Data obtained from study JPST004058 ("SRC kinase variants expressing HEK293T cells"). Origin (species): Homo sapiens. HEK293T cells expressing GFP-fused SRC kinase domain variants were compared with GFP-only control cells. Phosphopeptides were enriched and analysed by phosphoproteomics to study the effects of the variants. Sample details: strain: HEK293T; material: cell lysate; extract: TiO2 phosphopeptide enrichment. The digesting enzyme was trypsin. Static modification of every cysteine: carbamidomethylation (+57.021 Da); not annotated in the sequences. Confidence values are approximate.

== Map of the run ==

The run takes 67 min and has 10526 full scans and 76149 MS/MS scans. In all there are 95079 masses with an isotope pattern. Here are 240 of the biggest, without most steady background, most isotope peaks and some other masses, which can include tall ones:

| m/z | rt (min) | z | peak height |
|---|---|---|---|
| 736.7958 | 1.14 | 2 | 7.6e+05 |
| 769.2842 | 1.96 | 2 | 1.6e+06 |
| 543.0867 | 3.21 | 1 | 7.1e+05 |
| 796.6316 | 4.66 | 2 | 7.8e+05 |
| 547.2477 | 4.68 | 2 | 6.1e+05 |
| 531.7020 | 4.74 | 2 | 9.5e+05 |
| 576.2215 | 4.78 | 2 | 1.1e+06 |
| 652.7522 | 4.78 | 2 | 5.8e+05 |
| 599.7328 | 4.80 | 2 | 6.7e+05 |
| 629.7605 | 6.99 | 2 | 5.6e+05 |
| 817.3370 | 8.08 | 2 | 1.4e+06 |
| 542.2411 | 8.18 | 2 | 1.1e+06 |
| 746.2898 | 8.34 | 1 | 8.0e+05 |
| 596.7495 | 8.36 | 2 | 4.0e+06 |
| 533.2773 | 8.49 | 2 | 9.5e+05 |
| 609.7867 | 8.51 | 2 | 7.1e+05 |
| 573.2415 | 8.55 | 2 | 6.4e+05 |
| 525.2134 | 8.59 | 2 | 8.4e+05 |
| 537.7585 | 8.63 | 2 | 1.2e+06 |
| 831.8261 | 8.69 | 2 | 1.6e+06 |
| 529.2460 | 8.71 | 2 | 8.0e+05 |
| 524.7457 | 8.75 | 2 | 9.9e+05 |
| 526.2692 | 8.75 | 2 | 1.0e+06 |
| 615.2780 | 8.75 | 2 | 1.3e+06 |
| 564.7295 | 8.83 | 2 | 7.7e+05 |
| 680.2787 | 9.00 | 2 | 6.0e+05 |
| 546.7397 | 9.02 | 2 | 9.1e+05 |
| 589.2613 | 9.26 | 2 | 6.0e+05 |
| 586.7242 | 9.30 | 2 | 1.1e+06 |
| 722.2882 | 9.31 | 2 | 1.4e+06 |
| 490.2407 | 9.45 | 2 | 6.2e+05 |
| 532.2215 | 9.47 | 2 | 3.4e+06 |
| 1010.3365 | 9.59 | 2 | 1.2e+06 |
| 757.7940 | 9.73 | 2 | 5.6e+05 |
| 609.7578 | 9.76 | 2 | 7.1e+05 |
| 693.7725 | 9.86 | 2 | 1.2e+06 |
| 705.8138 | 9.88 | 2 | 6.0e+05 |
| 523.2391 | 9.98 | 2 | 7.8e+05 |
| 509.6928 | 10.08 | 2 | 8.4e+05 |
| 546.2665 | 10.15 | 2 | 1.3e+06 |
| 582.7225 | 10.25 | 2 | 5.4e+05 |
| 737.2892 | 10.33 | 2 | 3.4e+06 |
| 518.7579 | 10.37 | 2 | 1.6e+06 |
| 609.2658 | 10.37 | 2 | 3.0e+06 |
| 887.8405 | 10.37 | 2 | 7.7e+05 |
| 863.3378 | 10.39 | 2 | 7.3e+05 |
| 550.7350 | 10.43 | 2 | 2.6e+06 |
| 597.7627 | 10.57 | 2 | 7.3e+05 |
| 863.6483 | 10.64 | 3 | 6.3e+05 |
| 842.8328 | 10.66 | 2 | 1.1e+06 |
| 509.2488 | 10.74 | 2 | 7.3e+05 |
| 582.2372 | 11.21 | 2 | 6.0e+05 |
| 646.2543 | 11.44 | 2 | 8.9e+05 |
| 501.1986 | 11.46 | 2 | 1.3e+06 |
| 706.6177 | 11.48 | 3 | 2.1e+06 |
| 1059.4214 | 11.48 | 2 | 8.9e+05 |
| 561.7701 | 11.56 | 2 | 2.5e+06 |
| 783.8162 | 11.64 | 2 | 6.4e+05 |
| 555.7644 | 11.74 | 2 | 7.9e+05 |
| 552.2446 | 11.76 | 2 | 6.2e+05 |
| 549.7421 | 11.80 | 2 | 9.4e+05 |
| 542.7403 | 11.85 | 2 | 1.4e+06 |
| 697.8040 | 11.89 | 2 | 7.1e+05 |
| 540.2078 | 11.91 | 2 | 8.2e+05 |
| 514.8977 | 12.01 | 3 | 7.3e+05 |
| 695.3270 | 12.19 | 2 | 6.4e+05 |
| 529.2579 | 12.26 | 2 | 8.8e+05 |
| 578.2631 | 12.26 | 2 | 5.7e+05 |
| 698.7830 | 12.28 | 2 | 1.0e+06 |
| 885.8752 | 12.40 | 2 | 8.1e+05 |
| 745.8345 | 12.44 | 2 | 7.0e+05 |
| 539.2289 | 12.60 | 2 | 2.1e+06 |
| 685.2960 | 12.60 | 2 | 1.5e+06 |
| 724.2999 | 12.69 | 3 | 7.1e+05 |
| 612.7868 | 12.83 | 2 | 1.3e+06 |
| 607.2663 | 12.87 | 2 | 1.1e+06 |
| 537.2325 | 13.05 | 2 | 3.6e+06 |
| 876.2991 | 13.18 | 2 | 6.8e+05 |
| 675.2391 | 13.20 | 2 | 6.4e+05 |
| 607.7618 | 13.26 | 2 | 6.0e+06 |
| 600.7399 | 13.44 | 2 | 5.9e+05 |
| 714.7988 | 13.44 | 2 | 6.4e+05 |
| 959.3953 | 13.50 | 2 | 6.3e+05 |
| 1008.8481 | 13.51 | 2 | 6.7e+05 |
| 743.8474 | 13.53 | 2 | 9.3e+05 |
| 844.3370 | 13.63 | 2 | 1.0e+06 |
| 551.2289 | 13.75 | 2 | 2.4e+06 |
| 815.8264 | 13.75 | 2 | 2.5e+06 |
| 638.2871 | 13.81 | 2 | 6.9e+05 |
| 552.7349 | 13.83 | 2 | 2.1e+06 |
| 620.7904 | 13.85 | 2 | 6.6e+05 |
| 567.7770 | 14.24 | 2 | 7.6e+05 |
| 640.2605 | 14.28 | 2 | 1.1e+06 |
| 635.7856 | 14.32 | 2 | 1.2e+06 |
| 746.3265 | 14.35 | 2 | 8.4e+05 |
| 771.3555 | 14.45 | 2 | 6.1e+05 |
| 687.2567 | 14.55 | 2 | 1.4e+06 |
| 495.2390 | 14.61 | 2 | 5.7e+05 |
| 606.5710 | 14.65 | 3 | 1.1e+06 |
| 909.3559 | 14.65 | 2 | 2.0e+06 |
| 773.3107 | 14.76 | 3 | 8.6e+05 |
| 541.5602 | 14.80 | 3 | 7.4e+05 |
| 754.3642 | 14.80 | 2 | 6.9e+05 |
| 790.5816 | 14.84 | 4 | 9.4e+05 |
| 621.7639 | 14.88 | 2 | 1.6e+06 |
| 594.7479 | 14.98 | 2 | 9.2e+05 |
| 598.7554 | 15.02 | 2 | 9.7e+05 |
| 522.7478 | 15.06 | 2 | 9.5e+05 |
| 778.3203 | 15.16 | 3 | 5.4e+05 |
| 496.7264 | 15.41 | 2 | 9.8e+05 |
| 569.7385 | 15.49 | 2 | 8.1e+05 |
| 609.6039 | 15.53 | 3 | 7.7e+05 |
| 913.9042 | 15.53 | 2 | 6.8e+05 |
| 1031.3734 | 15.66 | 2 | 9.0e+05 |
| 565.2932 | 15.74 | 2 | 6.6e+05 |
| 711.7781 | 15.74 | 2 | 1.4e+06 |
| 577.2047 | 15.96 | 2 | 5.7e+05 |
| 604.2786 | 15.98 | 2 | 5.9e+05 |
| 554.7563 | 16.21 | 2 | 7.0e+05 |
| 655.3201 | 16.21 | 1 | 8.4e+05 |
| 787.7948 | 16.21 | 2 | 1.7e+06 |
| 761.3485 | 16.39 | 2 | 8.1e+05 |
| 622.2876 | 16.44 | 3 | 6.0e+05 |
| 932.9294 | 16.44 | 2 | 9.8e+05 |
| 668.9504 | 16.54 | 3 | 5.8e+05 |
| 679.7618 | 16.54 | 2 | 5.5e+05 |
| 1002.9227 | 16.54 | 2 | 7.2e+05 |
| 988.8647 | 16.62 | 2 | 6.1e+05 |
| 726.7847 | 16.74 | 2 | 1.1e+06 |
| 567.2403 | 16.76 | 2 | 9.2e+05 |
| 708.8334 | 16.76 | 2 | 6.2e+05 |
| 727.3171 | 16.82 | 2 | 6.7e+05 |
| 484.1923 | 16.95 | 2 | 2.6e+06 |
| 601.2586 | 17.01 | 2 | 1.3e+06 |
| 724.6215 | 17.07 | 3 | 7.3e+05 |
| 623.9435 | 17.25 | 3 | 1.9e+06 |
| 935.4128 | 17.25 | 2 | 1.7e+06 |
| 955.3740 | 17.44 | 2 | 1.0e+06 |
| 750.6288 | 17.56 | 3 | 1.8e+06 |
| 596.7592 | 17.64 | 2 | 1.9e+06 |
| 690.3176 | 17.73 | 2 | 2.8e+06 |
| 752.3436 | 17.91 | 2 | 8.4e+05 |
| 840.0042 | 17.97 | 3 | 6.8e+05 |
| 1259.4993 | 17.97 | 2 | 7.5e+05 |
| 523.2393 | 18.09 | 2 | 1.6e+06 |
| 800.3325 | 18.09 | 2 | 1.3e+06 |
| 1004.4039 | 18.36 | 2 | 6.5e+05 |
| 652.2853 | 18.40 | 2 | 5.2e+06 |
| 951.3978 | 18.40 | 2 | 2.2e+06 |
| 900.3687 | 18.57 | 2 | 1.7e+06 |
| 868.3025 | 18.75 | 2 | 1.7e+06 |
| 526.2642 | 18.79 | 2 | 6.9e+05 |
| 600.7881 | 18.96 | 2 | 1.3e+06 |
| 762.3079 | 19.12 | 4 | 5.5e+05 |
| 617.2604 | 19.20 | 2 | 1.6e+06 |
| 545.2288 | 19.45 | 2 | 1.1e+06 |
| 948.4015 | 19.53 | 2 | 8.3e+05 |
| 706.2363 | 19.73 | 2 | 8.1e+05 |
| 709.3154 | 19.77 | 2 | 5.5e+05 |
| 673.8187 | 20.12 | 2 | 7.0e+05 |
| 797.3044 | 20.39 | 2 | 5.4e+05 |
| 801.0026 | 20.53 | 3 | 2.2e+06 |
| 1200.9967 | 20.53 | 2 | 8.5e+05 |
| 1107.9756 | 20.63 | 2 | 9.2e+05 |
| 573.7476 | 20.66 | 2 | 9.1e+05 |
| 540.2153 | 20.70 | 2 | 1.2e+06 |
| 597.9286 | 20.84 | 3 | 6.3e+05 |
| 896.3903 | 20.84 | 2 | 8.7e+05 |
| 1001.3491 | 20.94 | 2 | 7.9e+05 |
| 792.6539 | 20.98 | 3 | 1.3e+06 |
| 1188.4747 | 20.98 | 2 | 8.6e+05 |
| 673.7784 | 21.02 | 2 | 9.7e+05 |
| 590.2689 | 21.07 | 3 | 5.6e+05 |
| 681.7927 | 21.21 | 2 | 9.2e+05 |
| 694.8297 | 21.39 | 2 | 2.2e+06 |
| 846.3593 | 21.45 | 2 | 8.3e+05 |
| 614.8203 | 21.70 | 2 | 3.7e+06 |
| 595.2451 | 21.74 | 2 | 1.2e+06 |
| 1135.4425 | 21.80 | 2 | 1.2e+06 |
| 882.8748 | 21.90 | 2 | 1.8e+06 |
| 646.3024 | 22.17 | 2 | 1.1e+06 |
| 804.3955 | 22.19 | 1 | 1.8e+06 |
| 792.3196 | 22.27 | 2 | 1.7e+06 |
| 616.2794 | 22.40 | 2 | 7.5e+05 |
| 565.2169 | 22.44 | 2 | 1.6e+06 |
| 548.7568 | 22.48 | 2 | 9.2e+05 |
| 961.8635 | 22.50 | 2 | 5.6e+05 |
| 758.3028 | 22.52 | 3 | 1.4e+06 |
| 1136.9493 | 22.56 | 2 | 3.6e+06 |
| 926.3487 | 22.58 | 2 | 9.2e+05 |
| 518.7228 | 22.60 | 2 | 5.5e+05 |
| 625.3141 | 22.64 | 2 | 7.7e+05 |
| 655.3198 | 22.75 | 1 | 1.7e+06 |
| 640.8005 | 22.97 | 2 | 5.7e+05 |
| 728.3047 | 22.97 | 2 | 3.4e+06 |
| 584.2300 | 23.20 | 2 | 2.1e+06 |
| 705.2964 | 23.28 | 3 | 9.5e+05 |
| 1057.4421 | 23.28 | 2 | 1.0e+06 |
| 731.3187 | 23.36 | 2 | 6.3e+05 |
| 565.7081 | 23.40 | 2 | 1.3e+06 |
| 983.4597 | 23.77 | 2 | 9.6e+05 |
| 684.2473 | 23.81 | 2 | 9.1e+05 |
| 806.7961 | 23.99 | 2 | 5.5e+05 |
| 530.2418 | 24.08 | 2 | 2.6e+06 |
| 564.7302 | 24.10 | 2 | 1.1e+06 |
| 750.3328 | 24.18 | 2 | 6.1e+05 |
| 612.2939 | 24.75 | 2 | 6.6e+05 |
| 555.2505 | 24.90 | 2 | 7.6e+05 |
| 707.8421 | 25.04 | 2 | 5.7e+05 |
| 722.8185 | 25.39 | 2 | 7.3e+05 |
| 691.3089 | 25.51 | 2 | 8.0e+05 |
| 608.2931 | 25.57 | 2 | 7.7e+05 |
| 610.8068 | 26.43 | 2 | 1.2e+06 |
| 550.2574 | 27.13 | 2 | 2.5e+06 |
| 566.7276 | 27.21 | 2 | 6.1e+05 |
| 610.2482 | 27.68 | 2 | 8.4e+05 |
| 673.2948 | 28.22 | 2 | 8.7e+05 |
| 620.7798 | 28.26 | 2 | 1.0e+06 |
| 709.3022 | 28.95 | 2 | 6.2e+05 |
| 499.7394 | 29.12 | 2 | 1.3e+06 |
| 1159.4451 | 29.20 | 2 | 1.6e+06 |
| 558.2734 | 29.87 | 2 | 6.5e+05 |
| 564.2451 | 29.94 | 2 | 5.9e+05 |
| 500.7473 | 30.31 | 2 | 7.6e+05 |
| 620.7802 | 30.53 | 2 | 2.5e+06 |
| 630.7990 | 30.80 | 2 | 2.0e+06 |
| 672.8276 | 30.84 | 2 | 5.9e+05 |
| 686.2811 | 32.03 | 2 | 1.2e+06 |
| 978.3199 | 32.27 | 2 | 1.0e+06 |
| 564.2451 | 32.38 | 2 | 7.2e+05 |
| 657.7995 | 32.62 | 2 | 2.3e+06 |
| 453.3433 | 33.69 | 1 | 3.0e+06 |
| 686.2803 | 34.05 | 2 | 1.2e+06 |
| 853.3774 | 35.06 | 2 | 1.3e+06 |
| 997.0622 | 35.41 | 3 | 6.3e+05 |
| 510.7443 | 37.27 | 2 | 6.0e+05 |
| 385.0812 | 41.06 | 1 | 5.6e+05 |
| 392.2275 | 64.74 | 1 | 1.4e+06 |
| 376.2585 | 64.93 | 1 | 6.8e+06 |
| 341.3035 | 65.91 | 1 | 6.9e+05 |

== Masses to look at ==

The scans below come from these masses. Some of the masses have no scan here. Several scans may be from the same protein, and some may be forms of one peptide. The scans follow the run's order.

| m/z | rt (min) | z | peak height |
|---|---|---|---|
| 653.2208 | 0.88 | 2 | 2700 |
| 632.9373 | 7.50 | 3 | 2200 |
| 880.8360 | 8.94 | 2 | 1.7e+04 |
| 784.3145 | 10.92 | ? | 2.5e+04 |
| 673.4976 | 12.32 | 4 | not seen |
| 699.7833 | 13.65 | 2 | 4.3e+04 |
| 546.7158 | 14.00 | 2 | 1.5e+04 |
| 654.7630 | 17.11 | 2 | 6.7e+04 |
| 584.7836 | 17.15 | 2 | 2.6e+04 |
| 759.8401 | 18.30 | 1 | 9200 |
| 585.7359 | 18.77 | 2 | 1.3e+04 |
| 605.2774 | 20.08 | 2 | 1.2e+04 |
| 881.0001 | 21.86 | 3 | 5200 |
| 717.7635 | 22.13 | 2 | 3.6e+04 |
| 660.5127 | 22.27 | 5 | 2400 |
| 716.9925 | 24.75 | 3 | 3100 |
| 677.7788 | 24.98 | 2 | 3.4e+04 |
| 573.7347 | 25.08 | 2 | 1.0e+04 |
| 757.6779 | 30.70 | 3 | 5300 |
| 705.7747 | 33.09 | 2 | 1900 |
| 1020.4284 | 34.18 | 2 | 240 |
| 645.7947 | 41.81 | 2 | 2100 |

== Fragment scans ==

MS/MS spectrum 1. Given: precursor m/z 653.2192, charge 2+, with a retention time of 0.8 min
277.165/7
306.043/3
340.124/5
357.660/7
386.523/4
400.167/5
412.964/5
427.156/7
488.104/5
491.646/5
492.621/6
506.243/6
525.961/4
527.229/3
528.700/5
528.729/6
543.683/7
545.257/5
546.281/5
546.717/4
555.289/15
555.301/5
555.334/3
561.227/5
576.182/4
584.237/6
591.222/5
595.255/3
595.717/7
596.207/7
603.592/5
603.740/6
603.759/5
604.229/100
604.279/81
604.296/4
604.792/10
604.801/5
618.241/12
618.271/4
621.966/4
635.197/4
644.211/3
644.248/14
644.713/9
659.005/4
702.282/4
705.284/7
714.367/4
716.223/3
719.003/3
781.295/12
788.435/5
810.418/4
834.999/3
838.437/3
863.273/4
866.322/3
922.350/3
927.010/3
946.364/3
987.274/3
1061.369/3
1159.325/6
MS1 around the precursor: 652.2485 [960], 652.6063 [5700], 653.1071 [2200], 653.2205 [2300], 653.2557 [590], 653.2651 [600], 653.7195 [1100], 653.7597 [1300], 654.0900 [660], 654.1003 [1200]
Peptide call: DSSHYDS(ph)DGDK (0.95)
Source protein: Transducin-like enhancer protein 1 (TLE1, Q04724)
Ion assignments: 716.22 is y6, 427.16 is b4, 987.27 is b8, 1159.33 is b10, 618.24 is y6-H3PO4, 781.30 is y7-H3PO4, 543.68 is y9-NH3²⁺, 546.72 is y10-H3PO4²⁺, 604.23 is precursor-H3PO4²⁺, 644.21 is precursor-H2O²⁺, 644.71 is precursor-NH3²⁺

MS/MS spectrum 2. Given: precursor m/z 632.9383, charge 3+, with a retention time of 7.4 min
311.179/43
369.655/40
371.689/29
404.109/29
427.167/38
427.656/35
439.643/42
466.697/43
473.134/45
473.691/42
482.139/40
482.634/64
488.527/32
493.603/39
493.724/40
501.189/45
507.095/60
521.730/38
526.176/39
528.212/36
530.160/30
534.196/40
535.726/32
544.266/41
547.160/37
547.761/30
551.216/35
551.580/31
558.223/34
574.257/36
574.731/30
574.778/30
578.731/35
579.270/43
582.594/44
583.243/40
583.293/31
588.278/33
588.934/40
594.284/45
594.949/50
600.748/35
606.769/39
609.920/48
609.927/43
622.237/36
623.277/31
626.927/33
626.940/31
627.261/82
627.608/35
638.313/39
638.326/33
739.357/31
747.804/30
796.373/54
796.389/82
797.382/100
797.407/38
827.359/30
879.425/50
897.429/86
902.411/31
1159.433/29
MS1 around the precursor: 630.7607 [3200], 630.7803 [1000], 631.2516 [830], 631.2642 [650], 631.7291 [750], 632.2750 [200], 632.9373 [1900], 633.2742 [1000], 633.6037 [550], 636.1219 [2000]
Peptide call: S(ph)RTGSESSQTGTSTTSSR (0.20) or SRTGSES(ph)SQTGTSTTSSR (0.15) or SRTGS(ph)ESSQTGTSTTSSR (0.15) or SRTGSESS(ph)QTGTSTTSSR (0.10)
Source protein: Eukaryotic translation initiation factor 4B (EIF4B, P23588), if the peptide is right
Ion assignments, assuming the first: 638.31 is y6, 739.36 is y7, 796.37 is y8, 897.43 is y9, 551.22 is b10²⁺, 879.43 is y9-H2O, 547.76 is y11-H2O²⁺, 427.66 is b8-H2O²⁺, 902.41 is b9-H3PO4, 626.93 is precursor-H2O³⁺, 627.26 is precursor-NH3³⁺

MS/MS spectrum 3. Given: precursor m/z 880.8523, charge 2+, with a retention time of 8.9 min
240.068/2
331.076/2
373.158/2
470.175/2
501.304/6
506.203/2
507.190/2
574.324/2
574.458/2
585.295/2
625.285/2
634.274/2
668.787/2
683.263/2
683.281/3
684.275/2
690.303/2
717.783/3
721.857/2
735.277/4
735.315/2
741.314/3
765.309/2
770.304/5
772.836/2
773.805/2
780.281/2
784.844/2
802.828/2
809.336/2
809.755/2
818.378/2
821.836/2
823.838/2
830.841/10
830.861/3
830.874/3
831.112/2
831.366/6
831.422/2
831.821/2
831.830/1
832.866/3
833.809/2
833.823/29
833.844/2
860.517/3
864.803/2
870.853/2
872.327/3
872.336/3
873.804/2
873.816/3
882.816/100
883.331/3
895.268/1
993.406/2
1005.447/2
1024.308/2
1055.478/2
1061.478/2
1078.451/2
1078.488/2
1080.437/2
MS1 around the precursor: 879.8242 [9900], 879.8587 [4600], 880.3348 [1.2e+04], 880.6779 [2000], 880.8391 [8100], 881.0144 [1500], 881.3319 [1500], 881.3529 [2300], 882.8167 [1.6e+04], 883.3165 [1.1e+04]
Peptide call: SQSSDTEQQSPTS(ph)GGGK (0.35) or SQSSDTEQQS(ph)PTSGGGK (0.15) or SQSSDTEQQSPT(ph)SGGGK (0.10)
Source protein: Eukaryotic translation initiation factor 4B (EIF4B, P23588), if the peptide is right
Ion assignments, assuming the first: 683.28 is y7, 770.30 is y8, 735.28 is b7, 585.30 is y7-H3PO4, 872.34 is precursor-NH3²⁺

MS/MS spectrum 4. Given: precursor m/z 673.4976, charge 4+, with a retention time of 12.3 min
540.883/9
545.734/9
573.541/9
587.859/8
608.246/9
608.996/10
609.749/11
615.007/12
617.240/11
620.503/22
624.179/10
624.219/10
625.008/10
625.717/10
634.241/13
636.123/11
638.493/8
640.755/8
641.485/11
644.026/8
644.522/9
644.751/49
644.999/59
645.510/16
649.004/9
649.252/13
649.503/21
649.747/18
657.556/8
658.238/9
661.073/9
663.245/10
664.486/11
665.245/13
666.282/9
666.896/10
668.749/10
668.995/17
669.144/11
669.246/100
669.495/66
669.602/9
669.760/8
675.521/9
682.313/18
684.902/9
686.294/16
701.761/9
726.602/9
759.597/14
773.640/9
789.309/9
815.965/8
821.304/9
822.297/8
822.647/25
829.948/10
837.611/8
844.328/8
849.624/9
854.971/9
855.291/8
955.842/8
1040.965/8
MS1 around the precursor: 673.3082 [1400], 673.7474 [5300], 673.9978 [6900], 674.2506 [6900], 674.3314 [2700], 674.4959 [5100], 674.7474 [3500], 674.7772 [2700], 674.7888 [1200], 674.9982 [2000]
Peptide call: AQEAEAQS(ph)EDDDEDTEEEQGEEK (0.40) or AQEAEAQSEDDDEDT(ph)EEEQGEEK (0.20)
Source protein: Nucleolar MIF4G domain-containing protein 1 (NOM1, Q5C9Z4), if the peptide is right
Ion assignments, assuming the first: 649.00 is precursor-H3PO4⁴⁺, 669.00 is precursor-H2O⁴⁺, 669.25 is precursor-NH3⁴⁺, 649.25 is precursor-H3PO4⁴⁺ isotope, 649.50 is precursor-H3PO4⁴⁺ 2nd isotope, 669.50 is precursor-NH3⁴⁺ isotope

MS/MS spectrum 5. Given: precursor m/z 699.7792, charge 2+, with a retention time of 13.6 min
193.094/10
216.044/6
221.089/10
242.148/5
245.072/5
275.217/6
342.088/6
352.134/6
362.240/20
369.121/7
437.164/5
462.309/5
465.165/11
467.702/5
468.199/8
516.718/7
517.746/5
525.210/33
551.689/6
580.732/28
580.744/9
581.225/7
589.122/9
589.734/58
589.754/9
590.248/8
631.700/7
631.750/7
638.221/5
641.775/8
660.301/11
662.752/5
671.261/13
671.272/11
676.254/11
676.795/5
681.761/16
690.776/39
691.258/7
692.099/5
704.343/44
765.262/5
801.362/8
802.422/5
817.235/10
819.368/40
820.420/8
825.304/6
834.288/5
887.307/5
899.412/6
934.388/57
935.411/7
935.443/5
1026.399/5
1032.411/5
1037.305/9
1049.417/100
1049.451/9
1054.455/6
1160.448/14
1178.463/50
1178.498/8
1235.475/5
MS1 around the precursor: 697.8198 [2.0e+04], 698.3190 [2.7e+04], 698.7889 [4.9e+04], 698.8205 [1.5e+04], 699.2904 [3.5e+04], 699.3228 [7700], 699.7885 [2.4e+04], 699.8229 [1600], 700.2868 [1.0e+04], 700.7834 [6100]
Peptide call: GYEDDDY(ph)VSKK (0.99)
Source protein: Cyclin-H (CCNH, P51946)
Ion assignments: 362.24 is y3, 704.34 is y5, 819.37 is y6, 934.39 is y7, 467.70 is y7²⁺, 1049.42 is y8, 525.21 is y8²⁺, 1178.46 is y9, 589.73 is y9²⁺, 671.26 is y10²⁺, 221.09 is b2, 465.17 is b4, 1037.31 is b8, 801.36 is y6-H2O, 1032.41 is y8-NH3, 1160.45 is y9-H2O, 580.73 is y9-H2O²⁺, 581.23 is y9-NH3²⁺, 662.75 is y10-NH3²⁺, 193.09 is a2, 437.16 is a4, 690.78 is precursor-H2O²⁺, 691.26 is precursor-NH3²⁺, 589.12 is int DDDY(ph), 216.04 is Y(ph) immonium

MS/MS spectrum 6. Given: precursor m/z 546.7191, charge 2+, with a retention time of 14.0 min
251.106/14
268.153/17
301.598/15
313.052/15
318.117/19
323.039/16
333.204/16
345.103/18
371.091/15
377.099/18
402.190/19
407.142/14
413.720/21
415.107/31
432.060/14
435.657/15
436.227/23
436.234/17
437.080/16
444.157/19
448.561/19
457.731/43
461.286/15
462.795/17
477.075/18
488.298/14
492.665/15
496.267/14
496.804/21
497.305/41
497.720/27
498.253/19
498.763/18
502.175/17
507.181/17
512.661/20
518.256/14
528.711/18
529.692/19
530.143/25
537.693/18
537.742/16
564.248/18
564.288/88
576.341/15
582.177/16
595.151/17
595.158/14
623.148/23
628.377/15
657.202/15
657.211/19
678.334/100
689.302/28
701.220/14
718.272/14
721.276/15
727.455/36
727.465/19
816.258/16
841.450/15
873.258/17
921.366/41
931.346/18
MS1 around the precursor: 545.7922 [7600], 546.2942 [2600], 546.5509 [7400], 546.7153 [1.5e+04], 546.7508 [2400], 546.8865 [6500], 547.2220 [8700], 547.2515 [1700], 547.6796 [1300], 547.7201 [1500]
Peptide call: GNY(ph)NQNFR (0.98)
Source protein: Heterogeneous nuclear ribonucleoprotein U (HNRNPU, Q00839)
Ion assignments: 436.23 is y3, 564.29 is y4, 678.33 is y5, 921.37 is y6, 415.11 is b3, 657.20 is b5, 497.72 is precursor-H3PO4²⁺

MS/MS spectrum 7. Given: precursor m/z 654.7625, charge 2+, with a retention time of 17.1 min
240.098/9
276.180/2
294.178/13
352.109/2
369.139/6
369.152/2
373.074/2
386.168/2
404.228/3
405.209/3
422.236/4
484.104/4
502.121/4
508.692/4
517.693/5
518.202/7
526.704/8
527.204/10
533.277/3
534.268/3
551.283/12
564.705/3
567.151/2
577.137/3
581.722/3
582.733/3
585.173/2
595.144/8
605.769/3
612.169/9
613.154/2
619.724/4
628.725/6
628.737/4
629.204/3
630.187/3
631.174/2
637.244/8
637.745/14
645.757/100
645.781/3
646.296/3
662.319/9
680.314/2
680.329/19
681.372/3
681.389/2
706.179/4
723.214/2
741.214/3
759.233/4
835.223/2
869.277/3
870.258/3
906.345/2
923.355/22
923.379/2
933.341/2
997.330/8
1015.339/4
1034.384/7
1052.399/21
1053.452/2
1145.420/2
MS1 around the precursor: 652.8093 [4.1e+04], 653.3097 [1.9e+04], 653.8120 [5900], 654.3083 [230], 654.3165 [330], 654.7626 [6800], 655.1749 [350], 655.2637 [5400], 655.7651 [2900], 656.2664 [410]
Peptide call: QQEY(ph)EEQFK (0.99)
Source protein: PSME3-interacting protein (PSME3IP1, Q9GZU8)
Ion assignments: 294.18 is y2, 422.24 is y3, 551.28 is y4, 680.33 is y5, 923.36 is y6, 1052.40 is y7, 526.70 is y7²⁺, 386.17 is b3, 629.20 is b4, 1015.34 is b7, 404.23 is y3-H2O, 405.21 is y3-NH3, 533.28 is y4-H2O, 662.32 is y5-H2O, 906.35 is y6-NH3, 1034.38 is y7-H2O, 517.69 is y7-H2O²⁺, 581.72 is y8-H2O²⁺, 240.10 is b2-NH3, 369.14 is b3-NH3, 612.17 is b4-NH3, 741.21 is b5-NH3, 869.28 is b6-H2O, 870.26 is b6-NH3, 997.33 is b7-H2O, 605.77 is precursor-H3PO4²⁺, 645.76 is precursor-H2O²⁺, 502.12 is int EY(ph)E, 527.20 is y7²⁺ isotope

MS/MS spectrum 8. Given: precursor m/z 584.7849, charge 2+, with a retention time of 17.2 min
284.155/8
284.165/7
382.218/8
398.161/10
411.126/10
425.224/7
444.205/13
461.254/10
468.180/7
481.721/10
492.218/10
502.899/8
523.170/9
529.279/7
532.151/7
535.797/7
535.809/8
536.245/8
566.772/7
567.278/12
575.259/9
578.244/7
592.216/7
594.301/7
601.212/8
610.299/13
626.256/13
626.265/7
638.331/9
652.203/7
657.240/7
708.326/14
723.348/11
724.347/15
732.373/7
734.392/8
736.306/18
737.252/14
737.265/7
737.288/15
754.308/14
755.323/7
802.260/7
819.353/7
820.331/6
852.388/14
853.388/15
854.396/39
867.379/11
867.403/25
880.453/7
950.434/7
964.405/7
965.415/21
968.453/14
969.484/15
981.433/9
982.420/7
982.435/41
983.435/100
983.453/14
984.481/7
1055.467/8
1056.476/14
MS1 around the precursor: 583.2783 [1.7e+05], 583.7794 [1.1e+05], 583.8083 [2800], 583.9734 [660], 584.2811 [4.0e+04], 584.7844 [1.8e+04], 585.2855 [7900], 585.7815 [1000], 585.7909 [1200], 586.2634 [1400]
Peptide call: LSTIQNS(ph)PTK (0.75) or LSTIQNSPT(ph)K (0.25)
Source protein: Protein SLX4IP (SLX4IP, Q5VYV7)
Ion assignments, assuming the first: 626.26 is y5, 754.31 is y6, 867.40 is y7, 968.45 is y8, 1055.47 is y9, 736.31 is y6-H2O, 737.29 is y6-NH3, 950.43 is y8-H2O, 284.17 is b3-H2O, 535.80 is precursor-H3PO4²⁺

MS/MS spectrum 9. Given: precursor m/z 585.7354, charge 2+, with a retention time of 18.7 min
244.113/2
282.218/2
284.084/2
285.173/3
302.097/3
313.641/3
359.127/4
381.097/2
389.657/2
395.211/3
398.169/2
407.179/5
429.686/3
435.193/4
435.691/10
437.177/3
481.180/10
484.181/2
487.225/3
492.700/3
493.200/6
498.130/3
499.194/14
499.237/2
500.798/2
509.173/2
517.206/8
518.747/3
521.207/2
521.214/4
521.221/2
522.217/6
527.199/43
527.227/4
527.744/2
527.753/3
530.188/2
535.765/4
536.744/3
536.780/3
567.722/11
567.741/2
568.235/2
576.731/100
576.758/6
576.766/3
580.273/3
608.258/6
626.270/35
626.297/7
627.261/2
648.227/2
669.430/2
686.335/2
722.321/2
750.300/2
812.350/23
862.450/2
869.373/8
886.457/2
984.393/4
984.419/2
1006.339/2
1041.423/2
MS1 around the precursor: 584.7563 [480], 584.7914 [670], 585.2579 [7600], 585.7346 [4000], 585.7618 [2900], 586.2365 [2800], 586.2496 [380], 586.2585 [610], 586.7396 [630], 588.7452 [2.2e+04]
Peptide call: EGDGWVY(ph)HK (0.99)
Source protein: Oxysterol-binding protein-related protein 11 (OSBPL11, Q9BXB4)
Ion assignments: 527.20 is y3, 626.27 is y4, 313.64 is y4²⁺, 812.35 is y5, 869.37 is y6, 435.19 is y6²⁺, 984.39 is y7, 492.70 is y7²⁺, 1041.42 is y8, 521.21 is y8²⁺, 302.10 is b3, 608.26 is y4-H2O, 398.17 is y5-NH3²⁺, 484.18 is y7-NH3²⁺, 284.08 is b3-H2O, 1006.34 is b8-H2O, 536.74 is precursor-H3PO4²⁺, 576.73 is precursor-H2O²⁺, 381.10 is int Y(ph)H

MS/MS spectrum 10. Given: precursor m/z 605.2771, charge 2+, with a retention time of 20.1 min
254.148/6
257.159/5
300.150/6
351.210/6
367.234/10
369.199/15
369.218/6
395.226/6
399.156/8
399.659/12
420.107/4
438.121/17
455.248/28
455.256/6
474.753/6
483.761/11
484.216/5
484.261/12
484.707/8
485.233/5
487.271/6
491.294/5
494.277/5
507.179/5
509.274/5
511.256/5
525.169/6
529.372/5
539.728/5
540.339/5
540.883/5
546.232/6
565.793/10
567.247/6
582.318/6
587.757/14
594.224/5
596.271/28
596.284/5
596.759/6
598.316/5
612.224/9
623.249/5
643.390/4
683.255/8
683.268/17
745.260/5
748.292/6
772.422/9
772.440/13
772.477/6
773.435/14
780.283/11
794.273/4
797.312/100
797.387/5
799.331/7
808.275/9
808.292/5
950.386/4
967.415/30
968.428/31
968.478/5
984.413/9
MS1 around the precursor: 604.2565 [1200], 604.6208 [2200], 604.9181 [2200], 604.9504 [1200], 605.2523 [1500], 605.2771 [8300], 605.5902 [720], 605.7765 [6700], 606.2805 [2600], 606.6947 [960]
Peptide call: EIGINAY(ph)GHR (0.99)
Source protein: Poly [ADP-ribose] polymerase tankyrase-1 (TNKS, O95271) (or a close relative)
Ion assignments: 369.20 is y3, 612.22 is y4, 683.27 is y5, 797.31 is y6, 399.16 is y6²⁺, 967.42 is y8, 484.22 is y8²⁺, 300.15 is b3, 598.32 is b6, 780.28 is y6-NH3, 950.39 is y8-NH3, 395.23 is b4-H2O, 509.27 is b5-H2O, 596.27 is precursor-H2O²⁺, 596.76 is precursor-NH3²⁺

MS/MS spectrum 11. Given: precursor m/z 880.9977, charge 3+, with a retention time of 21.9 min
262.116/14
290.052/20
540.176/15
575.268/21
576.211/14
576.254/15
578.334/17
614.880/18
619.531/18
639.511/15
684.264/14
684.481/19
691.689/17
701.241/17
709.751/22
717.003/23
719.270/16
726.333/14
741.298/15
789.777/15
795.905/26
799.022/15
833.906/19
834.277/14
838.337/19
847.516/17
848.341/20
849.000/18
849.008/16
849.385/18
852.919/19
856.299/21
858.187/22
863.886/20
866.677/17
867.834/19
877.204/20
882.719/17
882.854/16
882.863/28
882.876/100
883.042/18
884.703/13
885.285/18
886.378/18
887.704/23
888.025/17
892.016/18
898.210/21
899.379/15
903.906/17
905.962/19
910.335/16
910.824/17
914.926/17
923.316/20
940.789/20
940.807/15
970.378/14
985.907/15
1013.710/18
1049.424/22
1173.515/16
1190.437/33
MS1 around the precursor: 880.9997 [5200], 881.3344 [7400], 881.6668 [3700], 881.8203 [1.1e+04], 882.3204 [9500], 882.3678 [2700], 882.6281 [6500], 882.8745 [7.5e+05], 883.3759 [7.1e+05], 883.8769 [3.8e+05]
Peptide call: FNDS(ph)EGDDTEETEDY(ph)RQFRK (0.55)
Source protein: Bcl-2-associated transcription factor 1 (BCLAF1, Q9NYF8), if the peptide is right
Ion assignments: 578.33 is y4, 726.33 is y10²⁺, 1049.42 is y16²⁺, 1190.44 is y18²⁺, 262.12 is b2, 848.34 is precursor-H3PO4³⁺

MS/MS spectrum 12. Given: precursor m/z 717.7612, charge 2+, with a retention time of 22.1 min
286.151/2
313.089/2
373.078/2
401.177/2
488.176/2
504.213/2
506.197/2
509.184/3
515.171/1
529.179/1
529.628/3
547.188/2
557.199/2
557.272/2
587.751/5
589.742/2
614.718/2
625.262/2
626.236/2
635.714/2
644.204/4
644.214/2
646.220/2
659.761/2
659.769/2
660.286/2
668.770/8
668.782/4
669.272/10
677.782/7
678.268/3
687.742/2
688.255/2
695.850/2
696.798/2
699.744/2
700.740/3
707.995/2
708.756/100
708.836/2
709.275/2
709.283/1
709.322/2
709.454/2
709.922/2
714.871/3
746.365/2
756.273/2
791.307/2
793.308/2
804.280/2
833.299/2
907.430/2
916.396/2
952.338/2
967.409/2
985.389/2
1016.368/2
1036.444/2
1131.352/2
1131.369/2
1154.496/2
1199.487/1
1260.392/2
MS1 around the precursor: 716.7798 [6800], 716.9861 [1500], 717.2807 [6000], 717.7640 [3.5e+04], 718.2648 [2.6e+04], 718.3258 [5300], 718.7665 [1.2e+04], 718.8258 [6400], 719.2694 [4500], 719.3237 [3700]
Peptide call: ERDY(ph)PFY(ph)ER (0.99)
Source protein: RNA-binding protein 15 (RBM15, Q96T37)
Ion assignments: 547.19 is y3, 791.31 is y5, 286.15 is b2, 401.18 is b3, 644.20 is b4, 1131.35 is b7, 1260.39 is b8, 529.18 is y3-H2O, 668.77 is precursor-H3PO4²⁺, 708.76 is precursor-H2O²⁺, 373.08 is int Y(ph)E, 669.27 is precursor-H3PO4²⁺ isotope

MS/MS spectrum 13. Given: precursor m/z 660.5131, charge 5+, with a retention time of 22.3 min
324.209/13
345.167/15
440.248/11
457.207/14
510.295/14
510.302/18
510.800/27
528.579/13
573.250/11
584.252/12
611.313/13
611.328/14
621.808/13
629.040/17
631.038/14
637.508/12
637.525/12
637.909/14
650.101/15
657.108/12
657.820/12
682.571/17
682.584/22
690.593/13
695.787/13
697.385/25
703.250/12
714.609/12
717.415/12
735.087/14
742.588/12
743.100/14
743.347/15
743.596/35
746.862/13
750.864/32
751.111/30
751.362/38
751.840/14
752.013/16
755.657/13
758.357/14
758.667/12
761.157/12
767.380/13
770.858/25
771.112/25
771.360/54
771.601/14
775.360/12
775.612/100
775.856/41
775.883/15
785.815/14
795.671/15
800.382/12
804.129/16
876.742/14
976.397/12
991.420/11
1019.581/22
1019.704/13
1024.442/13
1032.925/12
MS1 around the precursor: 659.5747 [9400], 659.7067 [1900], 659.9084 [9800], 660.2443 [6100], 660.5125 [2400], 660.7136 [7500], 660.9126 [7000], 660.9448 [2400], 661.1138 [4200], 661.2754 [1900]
Peptide call: SLENETLNKEEDCHS(ph)PTSKPPKPDQPLK (0.40) or SLENETLNKEEDCHSPTS(ph)KPPKPDQPLK (0.10) or SLENET(ph)LNKEEDCHSPTSKPPKPDQPLK (0.05)
Source protein: Eukaryotic translation initiation factor 4B (EIF4B, P23588), if the peptide is right
Ion assignments, assuming the first: 697.39 is y6, 1019.58 is y9, 510.30 is y9²⁺, 573.25 is b5, 1032.93 is b17²⁺, 657.11 is precursor-NH3⁵⁺

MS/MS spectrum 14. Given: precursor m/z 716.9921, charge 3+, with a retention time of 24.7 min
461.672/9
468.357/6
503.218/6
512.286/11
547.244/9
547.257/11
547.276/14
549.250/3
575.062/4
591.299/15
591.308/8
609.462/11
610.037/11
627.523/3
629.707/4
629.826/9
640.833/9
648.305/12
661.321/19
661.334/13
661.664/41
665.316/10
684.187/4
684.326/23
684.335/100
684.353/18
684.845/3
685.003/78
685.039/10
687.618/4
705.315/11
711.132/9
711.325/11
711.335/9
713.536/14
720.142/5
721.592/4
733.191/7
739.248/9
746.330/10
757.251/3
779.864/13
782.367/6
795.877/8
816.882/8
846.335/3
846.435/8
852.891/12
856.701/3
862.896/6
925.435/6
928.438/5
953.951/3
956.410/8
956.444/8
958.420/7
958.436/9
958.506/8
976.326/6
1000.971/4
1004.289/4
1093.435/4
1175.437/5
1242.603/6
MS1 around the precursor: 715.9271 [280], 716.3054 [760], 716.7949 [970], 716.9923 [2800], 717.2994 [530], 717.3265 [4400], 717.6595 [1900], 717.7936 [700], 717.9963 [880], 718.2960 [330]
Peptide call: unidentified

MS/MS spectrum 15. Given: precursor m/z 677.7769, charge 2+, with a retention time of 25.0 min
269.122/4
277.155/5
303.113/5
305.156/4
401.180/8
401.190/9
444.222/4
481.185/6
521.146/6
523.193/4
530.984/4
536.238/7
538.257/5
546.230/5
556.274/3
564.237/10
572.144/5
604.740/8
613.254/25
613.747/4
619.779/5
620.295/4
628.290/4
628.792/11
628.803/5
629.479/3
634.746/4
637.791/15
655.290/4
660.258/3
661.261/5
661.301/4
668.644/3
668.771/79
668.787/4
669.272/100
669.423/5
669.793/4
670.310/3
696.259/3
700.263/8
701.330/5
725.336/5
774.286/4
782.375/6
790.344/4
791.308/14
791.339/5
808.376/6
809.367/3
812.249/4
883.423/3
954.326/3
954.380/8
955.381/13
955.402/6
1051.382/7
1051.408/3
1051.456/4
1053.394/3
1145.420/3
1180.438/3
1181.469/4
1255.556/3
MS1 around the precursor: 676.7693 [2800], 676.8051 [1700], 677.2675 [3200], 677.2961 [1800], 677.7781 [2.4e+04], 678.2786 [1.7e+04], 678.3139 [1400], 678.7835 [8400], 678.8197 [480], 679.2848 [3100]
Compared with scan 12, this peptide measures about 79.97 Da lighter. Recurring here: scan 12's b3 and y5. Shifted by that mass: that scan's b4 to 564.24, b7 to 1051.38, b8 to 1180.44.
Peptide call: ERDYPFY(ph)ER (0.99)
Source protein: RNA-binding protein 15 (RBM15, Q96T37)
Ion assignments: 791.31 is y5, 954.38 is y6, 613.25 is y8²⁺, 401.18 is b3, 564.24 is b4, 661.30 is b5, 808.38 is b6, 1051.38 is b7, 1180.44 is b8, 774.29 is y5-NH3, 604.74 is y8-NH3²⁺, 269.12 is b2-NH3, 546.23 is b4-H2O, 790.34 is b6-H2O, 791.34 is b6-NH3, 628.79 is precursor-H3PO4²⁺, 668.77 is precursor-H2O²⁺, 669.27 is precursor-NH3²⁺

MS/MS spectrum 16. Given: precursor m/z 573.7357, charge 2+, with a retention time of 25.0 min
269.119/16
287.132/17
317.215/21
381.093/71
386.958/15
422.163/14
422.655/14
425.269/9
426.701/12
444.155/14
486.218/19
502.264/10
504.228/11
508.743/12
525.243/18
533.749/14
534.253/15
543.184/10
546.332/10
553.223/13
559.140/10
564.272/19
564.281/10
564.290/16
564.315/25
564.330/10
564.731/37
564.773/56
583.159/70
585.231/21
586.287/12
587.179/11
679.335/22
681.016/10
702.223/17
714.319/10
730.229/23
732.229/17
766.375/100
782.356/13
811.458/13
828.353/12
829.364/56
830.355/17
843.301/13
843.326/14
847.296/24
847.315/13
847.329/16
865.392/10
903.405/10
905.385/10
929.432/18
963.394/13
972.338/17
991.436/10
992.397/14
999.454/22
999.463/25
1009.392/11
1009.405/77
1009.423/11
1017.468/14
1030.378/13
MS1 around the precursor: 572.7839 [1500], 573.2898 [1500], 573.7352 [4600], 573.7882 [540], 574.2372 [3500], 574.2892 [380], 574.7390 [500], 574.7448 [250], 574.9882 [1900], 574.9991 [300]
Peptide call: HY(ph)SDFLER (0.99)
Source protein: DNA polymerase lambda (POLL, Q9UGP5)
Ion assignments: 564.32 is y4, 679.34 is y5, 766.38 is y6, 1009.41 is y7, 381.09 is b2, 583.16 is b4, 730.23 is b5, 843.30 is b6, 422.16 is b6²⁺, 972.34 is b7, 287.13 is y2-NH3, 564.73 is precursor-H2O²⁺

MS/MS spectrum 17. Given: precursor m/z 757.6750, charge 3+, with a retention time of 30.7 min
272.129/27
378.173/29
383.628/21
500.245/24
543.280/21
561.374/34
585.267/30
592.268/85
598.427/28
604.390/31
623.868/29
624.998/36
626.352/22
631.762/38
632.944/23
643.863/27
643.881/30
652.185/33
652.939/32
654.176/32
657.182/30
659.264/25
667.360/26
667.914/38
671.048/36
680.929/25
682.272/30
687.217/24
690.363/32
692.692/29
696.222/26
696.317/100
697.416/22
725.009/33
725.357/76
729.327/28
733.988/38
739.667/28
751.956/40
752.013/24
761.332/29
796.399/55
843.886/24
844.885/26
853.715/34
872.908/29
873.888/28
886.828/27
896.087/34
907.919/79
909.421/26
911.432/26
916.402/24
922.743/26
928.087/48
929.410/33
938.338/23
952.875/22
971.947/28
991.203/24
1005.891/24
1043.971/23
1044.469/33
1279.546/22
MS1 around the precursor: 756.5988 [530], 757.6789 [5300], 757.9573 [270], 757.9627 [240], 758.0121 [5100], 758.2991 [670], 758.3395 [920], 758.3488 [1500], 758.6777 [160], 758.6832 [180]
Peptide call: SPSGGAAGPLLTPSQS(ph)LDGS(ph)RR (0.30) or SPSGGAAGPLLTPS(ph)QS(ph)LDGSRR (0.25) or SPSGGAAGPLLTPS(ph)QSLDGS(ph)RR (0.20) or SPSGGAAGPLLT(ph)PSQS(ph)LDGSRR (0.05)
Source protein: BTB/POZ domain-containing protein KCTD12 (KCTD12, Q96CX2), if the peptide is right
Ion assignments, assuming the first: 631.76 is y10²⁺, 682.27 is y11²⁺, 843.89 is y14²⁺, 907.92 is y16²⁺, 971.95 is y18²⁺, 1043.97 is y20²⁺, 696.32 is y20³⁺, 272.13 is b3, 585.27 is b8, 725.01 is precursor-H3PO4³⁺, 752.01 is precursor-NH3³⁺, 1044.47 is y20²⁺ isotope

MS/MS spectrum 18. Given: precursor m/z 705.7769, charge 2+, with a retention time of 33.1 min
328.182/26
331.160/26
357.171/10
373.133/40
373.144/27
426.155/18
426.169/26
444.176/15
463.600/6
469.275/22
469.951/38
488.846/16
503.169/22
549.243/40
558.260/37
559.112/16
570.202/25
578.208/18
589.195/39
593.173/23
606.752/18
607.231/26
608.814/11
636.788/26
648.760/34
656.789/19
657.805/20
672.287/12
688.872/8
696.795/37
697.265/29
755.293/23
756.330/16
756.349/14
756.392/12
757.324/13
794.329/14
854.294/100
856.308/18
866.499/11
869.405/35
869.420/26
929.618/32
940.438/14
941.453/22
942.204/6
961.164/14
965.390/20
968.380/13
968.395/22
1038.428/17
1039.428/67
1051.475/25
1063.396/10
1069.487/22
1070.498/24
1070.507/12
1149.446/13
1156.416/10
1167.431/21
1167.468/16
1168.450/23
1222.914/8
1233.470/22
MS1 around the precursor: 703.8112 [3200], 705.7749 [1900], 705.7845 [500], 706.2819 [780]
Peptide call: DQEALDYFS(ph)DK (0.99)
Source protein: Bcl-2-associated transcription factor 1 (BCLAF1, Q9NYF8)
Ion assignments: 854.29 is y6, 1038.43 is y8, 1167.47 is y9, 373.13 is b3, 444.18 is b4, 672.29 is b6, 331.16 is y3-H3PO4, 756.33 is y6-H3PO4, 869.41 is y7-H3PO4, 940.44 is y8-H3PO4, 1069.49 is y9-H3PO4, 1149.45 is y9-H2O, 426.17 is b4-H2O, 965.39 is b8-NH3, 656.79 is precursor-H3PO4²⁺, 697.27 is precursor-NH3²⁺, 1070.50 is y9-H3PO4 isotope

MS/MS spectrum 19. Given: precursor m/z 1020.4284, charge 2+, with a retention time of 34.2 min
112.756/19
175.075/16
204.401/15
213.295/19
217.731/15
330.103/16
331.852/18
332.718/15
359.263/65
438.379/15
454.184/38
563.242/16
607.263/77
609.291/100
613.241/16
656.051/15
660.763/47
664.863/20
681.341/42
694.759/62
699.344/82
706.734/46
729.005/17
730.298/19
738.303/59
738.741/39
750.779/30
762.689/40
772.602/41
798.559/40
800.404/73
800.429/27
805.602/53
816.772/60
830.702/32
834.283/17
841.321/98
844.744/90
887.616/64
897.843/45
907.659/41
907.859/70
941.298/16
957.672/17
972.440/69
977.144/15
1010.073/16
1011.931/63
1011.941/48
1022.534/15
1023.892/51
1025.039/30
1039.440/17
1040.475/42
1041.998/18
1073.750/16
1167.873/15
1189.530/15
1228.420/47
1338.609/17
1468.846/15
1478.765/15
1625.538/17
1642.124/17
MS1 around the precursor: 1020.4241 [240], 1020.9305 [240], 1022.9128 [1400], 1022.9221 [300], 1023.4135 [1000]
Peptide call: IIY(ph)HMDEEETPY(ph)LVK (0.90)
Source protein: Segment polarity protein dishevelled homolog DVL-1 (DVL1, O14640) (or a close relative)
Ion assignments: 359.26 is y3, 699.34 is y5, 800.40 is y6, 607.26 is b4, 738.30 is b5, 897.84 is b13²⁺, 1040.48 is y8-H2O, 1011.93 is precursor-NH3²⁺

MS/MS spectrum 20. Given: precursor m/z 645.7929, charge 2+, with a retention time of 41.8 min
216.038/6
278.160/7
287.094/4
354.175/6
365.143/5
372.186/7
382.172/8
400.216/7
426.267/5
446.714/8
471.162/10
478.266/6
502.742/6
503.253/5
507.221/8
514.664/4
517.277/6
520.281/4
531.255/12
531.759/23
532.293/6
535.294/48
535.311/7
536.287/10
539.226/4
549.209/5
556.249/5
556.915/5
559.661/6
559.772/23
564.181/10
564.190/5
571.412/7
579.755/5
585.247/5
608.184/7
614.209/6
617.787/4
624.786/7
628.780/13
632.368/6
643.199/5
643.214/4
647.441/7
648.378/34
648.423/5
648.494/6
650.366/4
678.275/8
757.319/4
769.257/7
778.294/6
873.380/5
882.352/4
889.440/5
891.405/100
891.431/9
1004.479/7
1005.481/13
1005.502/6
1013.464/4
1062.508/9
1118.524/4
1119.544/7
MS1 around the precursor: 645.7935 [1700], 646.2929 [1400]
Peptide call: GDGGIY(ph)IGSIMK (0.99)
Source protein: Segment polarity protein dishevelled homolog DVL-1 (DVL1, O14640) (or a close relative)
Ion assignments: 478.27 is y4, 535.29 is y5, 648.38 is y6, 891.41 is y7, 1004.48 is y8, 502.74 is y8²⁺, 531.26 is y9²⁺, 1118.52 is y10, 559.77 is y10²⁺, 287.09 is b4, 643.21 is b6, 517.28 is y5-H2O, 873.38 is y7-H2O, 382.17 is b5-H2O, 882.35 is b9-H2O, 471.16 is int GGIY(ph)

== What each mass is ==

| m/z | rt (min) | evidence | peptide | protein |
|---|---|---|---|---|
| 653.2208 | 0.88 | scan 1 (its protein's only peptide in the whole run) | DSSHYDS(ph)DGDK | TLE1 (rests on one peptide) |
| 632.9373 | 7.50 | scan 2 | S(ph)RTGSESSQTGTSTTSSR (only a guess) | EIF4B, if the peptide is right |
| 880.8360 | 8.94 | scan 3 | SQSSDTEQQSPTS(ph)GGGK (only a guess) | EIF4B, if the peptide is right |
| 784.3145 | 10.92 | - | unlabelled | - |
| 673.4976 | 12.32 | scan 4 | AQEAEAQS(ph)EDDDEDTEEEQGEEK (only a guess) | NOM1, if the peptide is right |
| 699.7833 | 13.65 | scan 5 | GYEDDDY(ph)VSKK | CCNH |
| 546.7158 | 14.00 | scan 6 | GNY(ph)NQNFR | HNRNPU |
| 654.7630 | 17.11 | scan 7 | QQEY(ph)EEQFK | PSME3IP1 |
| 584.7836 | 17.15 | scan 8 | LSTIQNS(ph)PTK (site uncertain) | SLX4IP |
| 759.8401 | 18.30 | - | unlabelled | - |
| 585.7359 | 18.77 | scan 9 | EGDGWVY(ph)HK | OSBPL11 |
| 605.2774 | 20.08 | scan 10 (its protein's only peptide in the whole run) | EIGINAY(ph)GHR | TNKS (or a close relative) (rests on one peptide) |
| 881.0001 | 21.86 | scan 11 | FNDS(ph)EGDDTEETEDY(ph)RQFRK (uncertain) | BCLAF1, if the peptide is right |
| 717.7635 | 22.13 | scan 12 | ERDY(ph)PFY(ph)ER | RBM15 |
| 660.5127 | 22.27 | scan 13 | SLENETLNKEEDCHS(ph)PTSKPPKPDQPLK (only a guess) | EIF4B, if the peptide is right |
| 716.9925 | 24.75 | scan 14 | unlabelled | - |
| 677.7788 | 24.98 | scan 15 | ERDYPFY(ph)ER | RBM15 |
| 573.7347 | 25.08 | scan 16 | HY(ph)SDFLER | POLL |
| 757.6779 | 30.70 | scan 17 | SPSGGAAGPLLTPSQS(ph)LDGS(ph)RR (only a guess) | KCTD12, if the peptide is right |
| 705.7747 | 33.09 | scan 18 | DQEALDYFS(ph)DK | BCLAF1 |
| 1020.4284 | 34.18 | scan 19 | IIY(ph)HMDEEETPY(ph)LVK | DVL1 (or a close relative) |
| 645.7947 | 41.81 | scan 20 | GDGGIY(ph)IGSIMK | DVL1 (or a close relative) |

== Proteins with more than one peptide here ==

- Scans 19 and 20: 2 peptides of Segment polarity protein dishevelled homolog DVL-1 (DVL1, O14640). These scans cover residues 6-20 and 274-285 of its 695 residues. Each could also come from a close relative.